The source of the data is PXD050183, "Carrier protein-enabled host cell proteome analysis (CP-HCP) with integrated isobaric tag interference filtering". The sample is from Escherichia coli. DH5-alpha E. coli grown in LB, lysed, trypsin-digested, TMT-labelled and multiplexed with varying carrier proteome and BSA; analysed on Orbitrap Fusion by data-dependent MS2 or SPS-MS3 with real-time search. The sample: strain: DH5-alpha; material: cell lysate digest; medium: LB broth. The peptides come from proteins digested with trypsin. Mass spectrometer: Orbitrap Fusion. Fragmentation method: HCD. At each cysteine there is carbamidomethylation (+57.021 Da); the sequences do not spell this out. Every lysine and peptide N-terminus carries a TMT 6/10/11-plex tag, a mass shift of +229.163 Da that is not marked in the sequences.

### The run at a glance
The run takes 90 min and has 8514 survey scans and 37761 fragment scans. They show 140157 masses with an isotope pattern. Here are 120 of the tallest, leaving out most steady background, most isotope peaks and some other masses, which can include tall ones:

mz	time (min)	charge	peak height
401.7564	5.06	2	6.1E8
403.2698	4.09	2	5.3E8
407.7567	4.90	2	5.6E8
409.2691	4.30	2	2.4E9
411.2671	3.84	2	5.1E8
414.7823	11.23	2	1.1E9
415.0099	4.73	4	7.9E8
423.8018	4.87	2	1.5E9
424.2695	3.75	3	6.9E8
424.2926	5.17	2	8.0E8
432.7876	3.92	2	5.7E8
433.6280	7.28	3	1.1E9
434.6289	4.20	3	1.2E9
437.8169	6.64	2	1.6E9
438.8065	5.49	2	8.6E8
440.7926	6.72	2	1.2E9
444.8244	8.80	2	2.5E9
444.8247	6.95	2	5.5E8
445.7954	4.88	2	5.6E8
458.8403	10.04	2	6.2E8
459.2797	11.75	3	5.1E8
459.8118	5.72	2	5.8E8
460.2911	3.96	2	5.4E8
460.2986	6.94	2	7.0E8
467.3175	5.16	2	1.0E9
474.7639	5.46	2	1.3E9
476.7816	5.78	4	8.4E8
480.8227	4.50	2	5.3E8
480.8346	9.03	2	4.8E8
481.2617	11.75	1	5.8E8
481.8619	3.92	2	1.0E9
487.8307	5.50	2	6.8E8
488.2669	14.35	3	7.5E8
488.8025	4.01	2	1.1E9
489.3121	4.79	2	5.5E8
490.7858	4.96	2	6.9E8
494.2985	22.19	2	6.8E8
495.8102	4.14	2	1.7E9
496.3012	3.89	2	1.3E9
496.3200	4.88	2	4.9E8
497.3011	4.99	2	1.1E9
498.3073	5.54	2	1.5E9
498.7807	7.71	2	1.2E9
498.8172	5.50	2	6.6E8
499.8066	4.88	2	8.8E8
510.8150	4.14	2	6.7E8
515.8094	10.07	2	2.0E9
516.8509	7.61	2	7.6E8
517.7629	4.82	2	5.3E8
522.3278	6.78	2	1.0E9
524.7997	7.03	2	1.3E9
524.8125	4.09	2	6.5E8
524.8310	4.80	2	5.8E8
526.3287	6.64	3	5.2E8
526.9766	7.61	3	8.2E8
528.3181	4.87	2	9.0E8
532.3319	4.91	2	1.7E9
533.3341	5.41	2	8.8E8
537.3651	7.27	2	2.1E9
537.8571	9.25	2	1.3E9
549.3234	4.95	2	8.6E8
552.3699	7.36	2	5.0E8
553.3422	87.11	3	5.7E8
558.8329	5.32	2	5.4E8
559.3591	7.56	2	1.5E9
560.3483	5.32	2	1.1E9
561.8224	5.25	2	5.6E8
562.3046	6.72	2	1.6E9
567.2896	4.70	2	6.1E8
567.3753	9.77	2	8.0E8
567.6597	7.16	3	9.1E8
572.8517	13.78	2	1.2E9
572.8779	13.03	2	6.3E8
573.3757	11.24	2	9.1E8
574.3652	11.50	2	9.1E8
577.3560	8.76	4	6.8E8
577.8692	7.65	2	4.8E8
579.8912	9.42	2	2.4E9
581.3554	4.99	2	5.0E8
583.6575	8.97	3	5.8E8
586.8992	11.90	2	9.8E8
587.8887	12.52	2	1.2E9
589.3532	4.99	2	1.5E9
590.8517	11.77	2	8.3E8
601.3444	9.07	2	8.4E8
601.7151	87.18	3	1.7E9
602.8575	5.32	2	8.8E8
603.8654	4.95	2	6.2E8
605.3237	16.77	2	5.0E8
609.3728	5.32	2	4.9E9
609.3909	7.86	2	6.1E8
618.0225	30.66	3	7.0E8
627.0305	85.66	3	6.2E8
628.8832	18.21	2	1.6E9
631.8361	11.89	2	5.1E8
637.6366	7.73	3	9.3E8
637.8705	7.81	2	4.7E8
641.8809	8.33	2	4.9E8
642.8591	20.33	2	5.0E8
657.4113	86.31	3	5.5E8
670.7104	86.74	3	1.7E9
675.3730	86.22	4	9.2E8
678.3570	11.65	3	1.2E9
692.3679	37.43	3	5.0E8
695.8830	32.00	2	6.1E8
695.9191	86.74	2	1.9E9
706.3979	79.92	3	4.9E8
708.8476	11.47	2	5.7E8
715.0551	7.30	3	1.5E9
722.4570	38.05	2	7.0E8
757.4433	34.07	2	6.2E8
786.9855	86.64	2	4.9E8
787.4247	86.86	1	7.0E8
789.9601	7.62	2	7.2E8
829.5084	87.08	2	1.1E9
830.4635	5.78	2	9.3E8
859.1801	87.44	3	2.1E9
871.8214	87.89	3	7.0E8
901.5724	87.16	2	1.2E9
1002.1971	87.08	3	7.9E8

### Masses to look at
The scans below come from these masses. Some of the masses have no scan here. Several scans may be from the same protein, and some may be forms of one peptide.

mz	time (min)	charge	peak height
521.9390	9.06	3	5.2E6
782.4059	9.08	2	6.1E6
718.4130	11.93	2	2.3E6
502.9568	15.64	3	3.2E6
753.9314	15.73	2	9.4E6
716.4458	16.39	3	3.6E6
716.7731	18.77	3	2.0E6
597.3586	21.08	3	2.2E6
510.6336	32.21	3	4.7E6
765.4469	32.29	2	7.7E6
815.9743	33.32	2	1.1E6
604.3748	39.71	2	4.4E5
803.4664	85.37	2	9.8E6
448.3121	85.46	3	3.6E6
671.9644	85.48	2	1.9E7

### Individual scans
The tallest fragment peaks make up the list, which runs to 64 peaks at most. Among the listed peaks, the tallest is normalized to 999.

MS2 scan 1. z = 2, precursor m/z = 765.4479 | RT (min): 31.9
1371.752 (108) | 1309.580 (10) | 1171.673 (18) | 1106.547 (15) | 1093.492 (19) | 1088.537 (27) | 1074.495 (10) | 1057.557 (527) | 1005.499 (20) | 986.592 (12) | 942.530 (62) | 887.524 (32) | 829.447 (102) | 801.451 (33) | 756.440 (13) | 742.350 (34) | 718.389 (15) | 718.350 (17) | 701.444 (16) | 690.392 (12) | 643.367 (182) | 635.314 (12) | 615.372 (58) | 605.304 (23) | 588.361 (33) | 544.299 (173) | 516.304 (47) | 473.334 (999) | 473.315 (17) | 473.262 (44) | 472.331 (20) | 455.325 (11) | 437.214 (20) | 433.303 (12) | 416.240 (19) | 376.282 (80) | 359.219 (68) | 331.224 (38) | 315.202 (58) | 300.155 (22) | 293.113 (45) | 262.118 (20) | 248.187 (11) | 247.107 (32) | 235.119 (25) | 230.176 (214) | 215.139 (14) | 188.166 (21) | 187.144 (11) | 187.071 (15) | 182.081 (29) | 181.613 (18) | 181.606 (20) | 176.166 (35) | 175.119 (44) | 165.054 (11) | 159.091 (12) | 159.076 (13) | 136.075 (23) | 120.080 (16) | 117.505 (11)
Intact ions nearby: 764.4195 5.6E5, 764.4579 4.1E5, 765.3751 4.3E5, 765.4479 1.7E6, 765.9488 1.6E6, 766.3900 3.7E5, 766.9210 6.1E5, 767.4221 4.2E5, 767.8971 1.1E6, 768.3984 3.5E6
Fragment matches:
| m/z | ion |
|---|---|
| 376.28 | y1 +K |
| 473.33 | y2 +P |
| 588.36 | y3 +D |
| 701.44 | y4 +L |
| 887.52 | y5 +W |
| 986.59 | y6 +V |
| 1171.67 | y9 +GGA |
| 359.22 | b1 +E |
| 416.24 | b2 +G |
| 473.26 | b3 +G |
| 544.30 | b4 +A |
| 643.37 | b5 +V |
| 829.45 | b6 +W |
| 942.53 | b7 +L |
| 1057.56 | b8 +D |
| 455.33 | y2-H2O |
| 331.22 | a1 |
| 516.30 | a4 |
| 615.37 | a5 |
| 801.45 | a6 |
| 756.44 | prec-H2O^2+ |
| 159.09 | immonium W |
Assignment: EGGAVWLDPK - 99%

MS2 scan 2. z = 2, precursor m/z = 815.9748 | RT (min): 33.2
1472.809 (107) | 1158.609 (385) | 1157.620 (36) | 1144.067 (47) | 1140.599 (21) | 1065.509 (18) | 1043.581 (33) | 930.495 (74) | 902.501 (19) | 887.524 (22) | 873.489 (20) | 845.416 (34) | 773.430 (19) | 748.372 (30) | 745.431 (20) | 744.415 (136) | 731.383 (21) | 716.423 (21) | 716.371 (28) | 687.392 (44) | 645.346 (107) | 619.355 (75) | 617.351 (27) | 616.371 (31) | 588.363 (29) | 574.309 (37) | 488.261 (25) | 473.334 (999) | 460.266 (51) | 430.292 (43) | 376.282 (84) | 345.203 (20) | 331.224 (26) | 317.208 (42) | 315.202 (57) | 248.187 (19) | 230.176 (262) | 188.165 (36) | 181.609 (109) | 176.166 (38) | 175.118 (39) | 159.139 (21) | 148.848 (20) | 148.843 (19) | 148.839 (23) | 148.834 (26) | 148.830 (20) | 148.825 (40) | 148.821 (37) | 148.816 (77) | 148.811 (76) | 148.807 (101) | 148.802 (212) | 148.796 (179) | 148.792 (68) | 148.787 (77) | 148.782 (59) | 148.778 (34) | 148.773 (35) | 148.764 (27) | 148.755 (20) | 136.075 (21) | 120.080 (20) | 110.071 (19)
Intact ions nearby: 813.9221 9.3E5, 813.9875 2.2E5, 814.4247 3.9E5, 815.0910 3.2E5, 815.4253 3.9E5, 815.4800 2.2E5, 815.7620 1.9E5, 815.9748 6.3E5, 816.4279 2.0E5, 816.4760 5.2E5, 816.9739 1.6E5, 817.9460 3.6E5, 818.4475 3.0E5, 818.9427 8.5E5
Against scan 1, the neutral mass is about 101.05 Da heavier. The peaks in common include scan 1's y1, y2, y3 and y5. Moved by the same mass: that scan's b1 to 460.27 (b2 here), b3 to 574.31 (b4 here), b4 to 645.35 (b5 here), b5 to 744.42 (b6 here), b6 to 930.50 (b7 here).
Fragment matches:
| m/z | ion |
|---|---|
| 376.28 | y1 +K |
| 473.33 | y2 +P |
| 588.36 | y3 +D |
| 887.52 | y5 +WL |
| 331.22 | b1 +T |
| 460.27 | b2 +E |
| 574.31 | b4 +GG |
| 645.35 | b5 +A |
| 744.42 | b6 +V |
| 930.50 | b7 +W |
| 1043.58 | b8 +L |
| 1158.61 | b9 +D |
| 1140.60 | b9-H2O |
| 617.35 | a5 |
| 716.42 | a6 |
| 902.50 | a7 |
Assignment: TEGGAVWLDPK - 99%

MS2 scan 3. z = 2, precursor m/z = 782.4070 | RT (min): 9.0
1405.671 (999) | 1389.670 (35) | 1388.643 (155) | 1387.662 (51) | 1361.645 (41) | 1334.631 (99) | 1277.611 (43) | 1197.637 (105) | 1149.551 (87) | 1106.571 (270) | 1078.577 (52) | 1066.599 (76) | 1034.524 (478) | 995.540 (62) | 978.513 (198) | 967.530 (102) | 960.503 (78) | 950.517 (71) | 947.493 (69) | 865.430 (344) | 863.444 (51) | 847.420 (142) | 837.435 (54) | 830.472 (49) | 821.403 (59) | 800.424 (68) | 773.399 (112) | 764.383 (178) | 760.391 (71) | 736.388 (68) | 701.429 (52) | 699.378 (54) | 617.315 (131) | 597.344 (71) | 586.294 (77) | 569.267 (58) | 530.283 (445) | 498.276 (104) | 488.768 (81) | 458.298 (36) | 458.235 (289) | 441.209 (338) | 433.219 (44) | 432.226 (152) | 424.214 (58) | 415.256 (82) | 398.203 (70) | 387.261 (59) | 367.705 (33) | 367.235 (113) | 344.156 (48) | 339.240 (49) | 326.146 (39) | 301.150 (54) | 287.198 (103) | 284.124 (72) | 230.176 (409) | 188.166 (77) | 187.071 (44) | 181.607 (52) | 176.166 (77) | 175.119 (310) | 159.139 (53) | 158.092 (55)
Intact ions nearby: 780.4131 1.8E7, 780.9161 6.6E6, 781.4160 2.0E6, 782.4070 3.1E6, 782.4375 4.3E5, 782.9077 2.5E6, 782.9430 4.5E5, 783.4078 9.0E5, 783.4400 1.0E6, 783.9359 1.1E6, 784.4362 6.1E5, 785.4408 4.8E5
Fragment matches:
| m/z | ion |
|---|---|
| 175.12 | y1 +R |
| 458.24 | y4 +PGE |
| 586.29 | y5 +Q |
| 699.38 | y6 +I |
| 800.42 | y7 +T |
| 947.49 | y8 +F |
| 1034.52 | y9 +S |
| 1149.55 | y10 +D |
| 1277.61 | y11 +Q |
| 530.28 | b3 +GQD |
| 617.32 | b4 +S |
| 764.38 | b5 +F |
| 865.43 | b6 +T |
| 978.51 | b7 +I |
| 1106.57 | b8 +Q |
| 1389.67 | b11 +PGE |
| 158.09 | y1-NH3 |
| 344.16 | y3-NH3 |
| 441.21 | y4-NH3 |
| 569.27 | y5-NH3 |
| 847.42 | b6-H2O |
| 960.50 | b7-H2O |
| 837.44 | a6 |
| 950.52 | a7 |
| 1078.58 | a8 |
| 773.40 | prec-H2O^2+ |
| 187.07 | internal-GE |
| 284.12 | internal-PGE |
Assignment: GQDSFTIQPGER - 99%

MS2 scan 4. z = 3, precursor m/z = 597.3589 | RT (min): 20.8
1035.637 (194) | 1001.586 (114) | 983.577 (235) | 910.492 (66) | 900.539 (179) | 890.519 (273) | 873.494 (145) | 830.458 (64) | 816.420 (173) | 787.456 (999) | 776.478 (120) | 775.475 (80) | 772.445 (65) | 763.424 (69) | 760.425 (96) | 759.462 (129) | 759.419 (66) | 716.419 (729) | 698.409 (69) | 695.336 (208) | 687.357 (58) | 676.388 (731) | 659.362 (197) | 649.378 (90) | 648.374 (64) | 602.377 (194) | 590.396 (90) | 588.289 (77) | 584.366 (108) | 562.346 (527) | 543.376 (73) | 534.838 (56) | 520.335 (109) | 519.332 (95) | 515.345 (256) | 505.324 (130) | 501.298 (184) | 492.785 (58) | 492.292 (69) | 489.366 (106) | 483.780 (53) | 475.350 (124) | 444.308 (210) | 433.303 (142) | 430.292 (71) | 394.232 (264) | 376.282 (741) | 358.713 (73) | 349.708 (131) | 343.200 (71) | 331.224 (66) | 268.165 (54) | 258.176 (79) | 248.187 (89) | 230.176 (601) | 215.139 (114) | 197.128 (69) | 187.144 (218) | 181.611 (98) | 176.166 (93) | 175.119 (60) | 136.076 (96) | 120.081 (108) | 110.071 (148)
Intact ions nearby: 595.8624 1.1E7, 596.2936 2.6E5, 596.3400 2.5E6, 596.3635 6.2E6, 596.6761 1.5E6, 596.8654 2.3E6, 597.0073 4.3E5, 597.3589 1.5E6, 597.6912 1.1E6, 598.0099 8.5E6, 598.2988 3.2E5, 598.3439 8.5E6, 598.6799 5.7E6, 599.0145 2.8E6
Fragment matches:
| m/z | ion |
|---|---|
| 376.28 | y1 +K |
| 505.32 | y2 +E |
| 562.35 | y3 +G |
| 676.39 | y4 +N |
| 890.52 | y6 +TI |
| 331.22 | b1 +T |
| 444.31 | b2 +I |
| 515.35 | b3 +A |
| 602.38 | b4 +S |
| 716.42 | b5 +N |
| 787.46 | b6 +A |
| 900.54 | b7 +I |
| 1001.59 | b8 +T |
| 659.36 | y4-NH3 |
| 772.45 | y5-NH3 |
| 873.49 | y6-NH3 |
| 584.37 | b4-H2O |
| 698.41 | b5-H2O |
| 983.58 | b8-H2O |
| 759.46 | a6 |
| 187.14 | internal-IT-CO |
| 197.13 | internal-IT-H2O |
| 215.14 | internal-IT |
Assignment: TIASNAITINGEK - 99%

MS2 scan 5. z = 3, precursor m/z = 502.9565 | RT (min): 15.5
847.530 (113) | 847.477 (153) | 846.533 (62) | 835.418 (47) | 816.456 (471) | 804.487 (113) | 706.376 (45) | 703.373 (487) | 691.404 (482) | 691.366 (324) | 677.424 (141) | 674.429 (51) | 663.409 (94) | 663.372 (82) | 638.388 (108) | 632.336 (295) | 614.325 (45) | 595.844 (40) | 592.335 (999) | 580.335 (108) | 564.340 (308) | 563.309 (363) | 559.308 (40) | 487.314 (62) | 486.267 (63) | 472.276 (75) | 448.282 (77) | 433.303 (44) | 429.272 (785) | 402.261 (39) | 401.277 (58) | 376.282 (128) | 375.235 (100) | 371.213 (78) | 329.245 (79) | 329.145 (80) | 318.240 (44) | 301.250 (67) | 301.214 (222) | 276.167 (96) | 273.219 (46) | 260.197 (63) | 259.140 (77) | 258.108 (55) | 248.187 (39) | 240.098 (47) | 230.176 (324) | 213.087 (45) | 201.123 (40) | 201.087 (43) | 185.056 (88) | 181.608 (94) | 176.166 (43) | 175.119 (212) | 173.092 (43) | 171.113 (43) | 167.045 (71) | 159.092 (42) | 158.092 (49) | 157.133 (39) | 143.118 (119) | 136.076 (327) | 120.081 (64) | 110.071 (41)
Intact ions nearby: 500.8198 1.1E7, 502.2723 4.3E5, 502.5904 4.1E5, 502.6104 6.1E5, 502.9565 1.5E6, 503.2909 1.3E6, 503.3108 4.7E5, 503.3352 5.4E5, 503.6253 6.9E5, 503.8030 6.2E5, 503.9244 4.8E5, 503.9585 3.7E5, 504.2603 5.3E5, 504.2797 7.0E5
Fragment matches:
| m/z | ion |
|---|---|
| 175.12 | y1 +R |
| 276.17 | y2 +T |
| 375.24 | y3 +V |
| 632.34 | y5 +EQ |
| 703.37 | y6 +A |
| 816.46 | y7 +L |
| 691.40 | b4 |
| 804.49 | b5 +L |
| 158.09 | y1-NH3 |
| 259.14 | y2-NH3 |
| 486.27 | y4-NH3 |
| 614.33 | y5-H2O |
| 173.09 | internal-AE-CO |
| 201.09 | internal-AE |
| 201.12 | internal-VT |
| 240.10 | internal-EQ-H2O |
| 258.11 | internal-EQ |
| 329.15 | internal-AEQ |
| 136.08 | immonium Y |
Assignment: AQYVLAEQVTR - 99%

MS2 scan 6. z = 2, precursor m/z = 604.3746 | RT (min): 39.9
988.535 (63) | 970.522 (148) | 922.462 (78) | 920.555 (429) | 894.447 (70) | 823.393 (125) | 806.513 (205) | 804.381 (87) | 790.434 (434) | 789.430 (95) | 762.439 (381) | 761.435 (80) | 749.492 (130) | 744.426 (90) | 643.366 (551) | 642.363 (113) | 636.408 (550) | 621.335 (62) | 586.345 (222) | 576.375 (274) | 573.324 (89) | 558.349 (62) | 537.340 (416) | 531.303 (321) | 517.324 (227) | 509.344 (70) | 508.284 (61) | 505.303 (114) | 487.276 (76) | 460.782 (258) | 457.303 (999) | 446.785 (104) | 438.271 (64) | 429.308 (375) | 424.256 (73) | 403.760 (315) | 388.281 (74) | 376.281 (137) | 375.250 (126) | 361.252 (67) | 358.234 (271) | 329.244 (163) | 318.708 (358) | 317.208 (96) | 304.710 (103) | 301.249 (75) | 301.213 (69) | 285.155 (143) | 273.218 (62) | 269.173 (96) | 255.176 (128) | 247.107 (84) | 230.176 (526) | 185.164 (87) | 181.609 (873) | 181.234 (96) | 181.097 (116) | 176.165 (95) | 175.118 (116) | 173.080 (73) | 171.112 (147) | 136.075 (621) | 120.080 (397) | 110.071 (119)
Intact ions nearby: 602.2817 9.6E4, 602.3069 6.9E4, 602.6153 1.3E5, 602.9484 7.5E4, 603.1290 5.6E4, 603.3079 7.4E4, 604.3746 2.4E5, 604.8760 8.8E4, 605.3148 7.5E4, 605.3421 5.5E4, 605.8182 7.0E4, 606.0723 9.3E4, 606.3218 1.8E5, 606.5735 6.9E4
Fragment matches:
| m/z | ion |
|---|---|
| 424.26 | b2 +HG |
| 537.34 | b3 +I |
| 636.41 | b4 +V |
| 749.49 | b5 +L |
| 375.25 | b5^2+ |
| 806.51 | b6 +G |
| 403.76 | b6^2+ |
| 920.56 | b7 +N |
| 460.78 | b7^2+ |
| 517.32 | b8^2+ +L |
| 558.35 | b9-NH3^2+ |
| 509.34 | a3 |
| 285.16 | internal-LGN |
| 110.07 | immonium H |
Assignment: HGIVLGNLVG - 99%

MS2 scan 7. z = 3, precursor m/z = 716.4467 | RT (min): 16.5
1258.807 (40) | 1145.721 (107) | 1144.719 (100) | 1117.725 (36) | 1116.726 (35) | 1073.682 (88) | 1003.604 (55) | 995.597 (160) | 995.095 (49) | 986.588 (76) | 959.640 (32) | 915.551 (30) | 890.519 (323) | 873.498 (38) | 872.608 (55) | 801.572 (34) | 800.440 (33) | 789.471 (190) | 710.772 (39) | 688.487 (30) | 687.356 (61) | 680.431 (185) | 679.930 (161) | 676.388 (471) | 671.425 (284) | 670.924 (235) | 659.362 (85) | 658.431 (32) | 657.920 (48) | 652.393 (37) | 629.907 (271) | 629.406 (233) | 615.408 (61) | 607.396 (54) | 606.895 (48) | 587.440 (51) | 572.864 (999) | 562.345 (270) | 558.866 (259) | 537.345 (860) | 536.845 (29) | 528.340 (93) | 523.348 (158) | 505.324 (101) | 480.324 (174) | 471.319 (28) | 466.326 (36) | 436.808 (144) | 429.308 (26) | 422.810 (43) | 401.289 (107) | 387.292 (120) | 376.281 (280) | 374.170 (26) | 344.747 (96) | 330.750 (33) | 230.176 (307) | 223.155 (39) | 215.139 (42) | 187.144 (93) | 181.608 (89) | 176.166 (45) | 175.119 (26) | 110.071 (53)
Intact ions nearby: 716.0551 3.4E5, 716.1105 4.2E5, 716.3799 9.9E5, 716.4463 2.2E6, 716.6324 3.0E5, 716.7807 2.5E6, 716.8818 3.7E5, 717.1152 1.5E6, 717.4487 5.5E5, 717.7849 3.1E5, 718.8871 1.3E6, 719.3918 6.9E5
Against scan 4, this peptide measures about 357.26 Da heavier. Shared peaks include scan 4's y1, y2, y3, y4 and y6. Shifted by that mass: scan 4's b1 to 688.49 (b2 here), b2 to 801.57 (b3 here), b3 to 872.61 (b4 here), b4 to 959.64 (b5 here), b5 to 1073.68 (b6 here).
Fragment matches:
| m/z | ion |
|---|---|
| 376.28 | y1 +K |
| 505.32 | y2 +E |
| 562.35 | y3 +G |
| 676.39 | y4 +N |
| 789.47 | y5 +I |
| 890.52 | y6 +T |
| 1003.60 | y7 +I |
| 587.44 | b1 +K |
| 688.49 | b2 +T |
| 344.75 | b2^2+ |
| 801.57 | b3 +I |
| 401.29 | b3^2+ |
| 872.61 | b4 +A |
| 436.81 | b4^2+ |
| 959.64 | b5 +S |
| 480.32 | b5^2+ |
| 1073.68 | b6 +N |
| 537.35 | b6^2+ |
| 1144.72 | b7 +A |
| 572.86 | b7^2+ |
| 629.41 | b8^2+ +I |
| 679.93 | b9^2+ +T |
| 659.36 | y4-NH3 |
| 873.50 | y6-NH3 |
| 986.59 | y7-NH3 |
| 471.32 | b5-H2O^2+ |
| 528.34 | b6-H2O^2+ |
| 670.92 | b9-H2O^2+ |
| 671.43 | b9-NH3^2+ |
| 1116.73 | a7 |
| 710.77 | prec-NH3^3+ |
| 629.91 | b8^2+ isotope |
| 680.43 | b9^2+ isotope |
| 1117.73 | a7 isotope |
| 1145.72 | b7 isotope |
Assignment: KTIASNAITINGEK - 99%

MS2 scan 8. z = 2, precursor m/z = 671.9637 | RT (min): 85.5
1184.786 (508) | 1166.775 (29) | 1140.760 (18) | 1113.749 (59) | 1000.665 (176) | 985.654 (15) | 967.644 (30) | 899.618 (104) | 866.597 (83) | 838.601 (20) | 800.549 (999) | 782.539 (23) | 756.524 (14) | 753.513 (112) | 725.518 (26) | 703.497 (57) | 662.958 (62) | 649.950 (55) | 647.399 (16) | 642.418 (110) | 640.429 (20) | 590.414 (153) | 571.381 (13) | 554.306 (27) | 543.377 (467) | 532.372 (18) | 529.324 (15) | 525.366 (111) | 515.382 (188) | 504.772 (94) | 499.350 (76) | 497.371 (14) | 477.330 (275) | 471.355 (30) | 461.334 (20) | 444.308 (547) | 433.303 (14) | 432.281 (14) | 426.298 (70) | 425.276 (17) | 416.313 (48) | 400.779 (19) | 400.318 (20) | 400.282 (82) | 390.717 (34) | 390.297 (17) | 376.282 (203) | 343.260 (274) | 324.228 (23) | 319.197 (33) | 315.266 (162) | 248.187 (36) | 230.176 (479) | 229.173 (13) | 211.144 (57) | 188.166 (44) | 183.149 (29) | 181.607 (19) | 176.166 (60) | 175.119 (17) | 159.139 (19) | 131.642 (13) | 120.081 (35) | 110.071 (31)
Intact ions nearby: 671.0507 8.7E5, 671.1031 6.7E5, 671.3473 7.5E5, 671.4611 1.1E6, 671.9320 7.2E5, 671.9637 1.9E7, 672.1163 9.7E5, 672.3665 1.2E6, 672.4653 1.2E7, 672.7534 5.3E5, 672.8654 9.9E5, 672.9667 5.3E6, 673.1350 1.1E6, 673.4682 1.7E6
Fragment matches:
| m/z | ion |
|---|---|
| 376.28 | y1 +K |
| 477.33 | y2 +T |
| 590.41 | y3 +I |
| 703.50 | y4 +L |
| 800.55 | y5 +P |
| 400.78 | y5^2+ |
| 899.62 | y6 +V |
| 1000.67 | y7 +T |
| 343.26 | b1 +L |
| 444.31 | b2 +T |
| 543.38 | b3 +V |
| 640.43 | b4 +P |
| 753.51 | b5 +L |
| 866.60 | b6 +I |
| 967.64 | b7 +T |
| 782.54 | y5-H2O |
| 426.30 | b2-H2O |
| 525.37 | b3-H2O |
| 315.27 | a1 |
| 416.31 | a2 |
| 515.38 | a3 |
| 725.52 | a5 |
| 838.60 | a6 |
| 662.96 | prec-H2O^2+ |
| 183.15 | internal-PL-CO |
| 211.14 | internal-PL |
| 324.23 | internal-PLI |
Assignment: LTVPLITK - 99%

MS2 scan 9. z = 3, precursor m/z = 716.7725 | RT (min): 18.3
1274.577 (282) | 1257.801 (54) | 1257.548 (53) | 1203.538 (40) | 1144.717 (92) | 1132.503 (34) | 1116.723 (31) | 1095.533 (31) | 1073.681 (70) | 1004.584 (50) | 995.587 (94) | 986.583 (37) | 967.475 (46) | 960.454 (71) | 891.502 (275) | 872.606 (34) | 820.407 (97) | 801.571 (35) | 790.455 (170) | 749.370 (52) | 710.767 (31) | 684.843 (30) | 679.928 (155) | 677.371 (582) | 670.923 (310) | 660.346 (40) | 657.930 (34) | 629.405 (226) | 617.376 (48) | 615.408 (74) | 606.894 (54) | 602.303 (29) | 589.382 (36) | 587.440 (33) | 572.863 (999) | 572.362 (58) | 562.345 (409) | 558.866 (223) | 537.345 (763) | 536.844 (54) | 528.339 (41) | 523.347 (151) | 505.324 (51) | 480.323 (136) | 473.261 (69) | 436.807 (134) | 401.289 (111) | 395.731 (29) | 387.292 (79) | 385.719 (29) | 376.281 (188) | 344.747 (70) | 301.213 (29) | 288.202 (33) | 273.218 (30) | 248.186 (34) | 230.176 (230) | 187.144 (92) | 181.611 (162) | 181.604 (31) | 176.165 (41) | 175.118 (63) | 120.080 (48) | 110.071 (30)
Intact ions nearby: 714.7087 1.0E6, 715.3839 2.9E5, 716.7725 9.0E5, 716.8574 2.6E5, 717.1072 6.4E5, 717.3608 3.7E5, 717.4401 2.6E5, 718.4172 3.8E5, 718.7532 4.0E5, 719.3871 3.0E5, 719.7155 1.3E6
Against scan 7, this peptide measures about 0.98 Da heavier. Shared peaks include scan 7's b6^2+, b7, b7^2+, b8^2+, b9^2+, y1, y2 and y3. Shifted by that mass: that scan's y4 to 677.37, y5 to 790.46, y6 to 891.50, y7 to 1004.58.
Fragment matches:
| m/z | ion |
|---|---|
| 376.28 | y1 +K |
| 505.32 | y2 +E |
| 562.35 | y3 +G |
| 677.37 | y4 +N(deam) |
| 790.46 | y5 +I |
| 395.73 | y5^2+ |
| 891.50 | y6 +T |
| 1004.58 | y7 +I |
| 587.44 | b1 +K |
| 344.75 | b2^2+ +T |
| 801.57 | b3 +I |
| 401.29 | b3^2+ |
| 872.61 | b4 +A |
| 436.81 | b4^2+ |
| 480.32 | b5^2+ +S |
| 1073.68 | b6 +N |
| 537.35 | b6^2+ |
| 1144.72 | b7 +A |
| 572.86 | b7^2+ |
| 1257.80 | b8 +I |
| 629.41 | b8^2+ |
| 679.93 | b9^2+ +T |
| 660.35 | y4-NH3 |
| 986.58 | y7-H2O |
| 528.34 | b6-H2O^2+ |
| 670.92 | b9-H2O^2+ |
| 1116.72 | a7 |
| 710.77 | prec-H2O^3+ |
Assignment: KTIASNAITIN(deam)GEK - 99%

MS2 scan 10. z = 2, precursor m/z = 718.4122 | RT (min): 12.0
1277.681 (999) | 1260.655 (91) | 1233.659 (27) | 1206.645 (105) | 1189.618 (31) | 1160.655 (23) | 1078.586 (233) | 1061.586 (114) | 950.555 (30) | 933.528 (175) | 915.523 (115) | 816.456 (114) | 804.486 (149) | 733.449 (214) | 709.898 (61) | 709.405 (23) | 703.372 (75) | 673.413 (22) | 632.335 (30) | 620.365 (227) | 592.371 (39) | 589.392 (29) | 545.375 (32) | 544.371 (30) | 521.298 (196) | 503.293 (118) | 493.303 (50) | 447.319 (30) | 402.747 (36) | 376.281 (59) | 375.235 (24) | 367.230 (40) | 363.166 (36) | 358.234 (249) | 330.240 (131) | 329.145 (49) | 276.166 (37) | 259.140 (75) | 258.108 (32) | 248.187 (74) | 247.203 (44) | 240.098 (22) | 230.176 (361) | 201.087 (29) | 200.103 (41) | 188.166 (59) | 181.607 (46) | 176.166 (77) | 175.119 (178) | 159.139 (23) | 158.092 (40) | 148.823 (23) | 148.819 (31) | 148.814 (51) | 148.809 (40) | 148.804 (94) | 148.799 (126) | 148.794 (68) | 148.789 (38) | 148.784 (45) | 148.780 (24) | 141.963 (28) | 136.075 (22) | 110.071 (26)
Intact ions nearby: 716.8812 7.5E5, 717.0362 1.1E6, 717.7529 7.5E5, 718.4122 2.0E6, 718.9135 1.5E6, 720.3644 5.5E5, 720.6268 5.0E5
Compared with scan 5, the neutral mass is about 71.04 Da lighter. The peaks in common include that scan's y1, y2, y3, y5, y6 and y7. Shifted by that mass: that scan's b4 to 620.37 (b3 here), b5 to 733.45 (b4 here).
Fragment matches:
| m/z | ion |
|---|---|
| 175.12 | y1 +R |
| 276.17 | y2 +T |
| 375.24 | y3 +V |
| 503.29 | y4 +Q |
| 632.34 | y5 +E |
| 703.37 | y6 +A |
| 816.46 | y7 +L |
| 915.52 | y8 +V |
| 1078.59 | y9 +Y |
| 358.23 | b1 +Q |
| 521.30 | b2 +Y |
| 620.37 | b3 +V |
| 733.45 | b4 +L |
| 804.49 | b5 +A |
| 933.53 | b6 +E |
| 1061.59 | b7 +Q |
| 1160.66 | b8 +V |
| 158.09 | y1-NH3 |
| 259.14 | y2-NH3 |
| 330.24 | a1 |
| 493.30 | a2 |
| 592.37 | a3 |
| 709.41 | prec-H2O^2+ |
| 709.90 | prec-NH3^2+ |
| 201.09 | internal-AE |
| 240.10 | internal-EQ-H2O |
| 258.11 | internal-EQ |
| 329.15 | internal-AEQ |
| 136.08 | immonium Y |
Assignment: QYVLAEQVTR - 99%

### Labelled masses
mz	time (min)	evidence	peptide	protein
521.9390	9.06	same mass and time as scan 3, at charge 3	GQDSFTIQPGER	dut
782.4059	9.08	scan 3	GQDSFTIQPGER	dut
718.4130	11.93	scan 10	QYVLAEQVTR	tyrS
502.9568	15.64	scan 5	AQYVLAEQVTR	tyrS
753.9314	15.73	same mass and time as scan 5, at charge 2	AQYVLAEQVTR	tyrS
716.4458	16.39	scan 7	KTIASNAITINGEK	tyrS
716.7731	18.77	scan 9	KTIASNAITIN(deam)GEK	tyrS
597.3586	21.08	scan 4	TIASNAITINGEK	tyrS
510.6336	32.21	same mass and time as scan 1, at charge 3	EGGAVWLDPK	tyrS
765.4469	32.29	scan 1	EGGAVWLDPK	tyrS
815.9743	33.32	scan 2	TEGGAVWLDPK	tyrS
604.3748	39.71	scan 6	HGIVLGNLVG	dut
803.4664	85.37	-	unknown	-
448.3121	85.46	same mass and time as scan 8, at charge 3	LTVPLITK	tyrS
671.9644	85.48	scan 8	LTVPLITK	tyrS

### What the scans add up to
- Scans 1, 2, 4, 5, 7, 8, 9 and 10: 7 peptides of Tyrosine--tRNA ligase (tyrS, P0AGK0). These scans cover residues 223-230, 239-249, 299-309 and 377-390 of its 424 residues.
- Scans 3 and 6: 2 peptides of Deoxyuridine 5'-triphosphate nucleotidohydrolase (dut, P64007). These scans cover residues 78-87 and 105-116 of its 152 residues.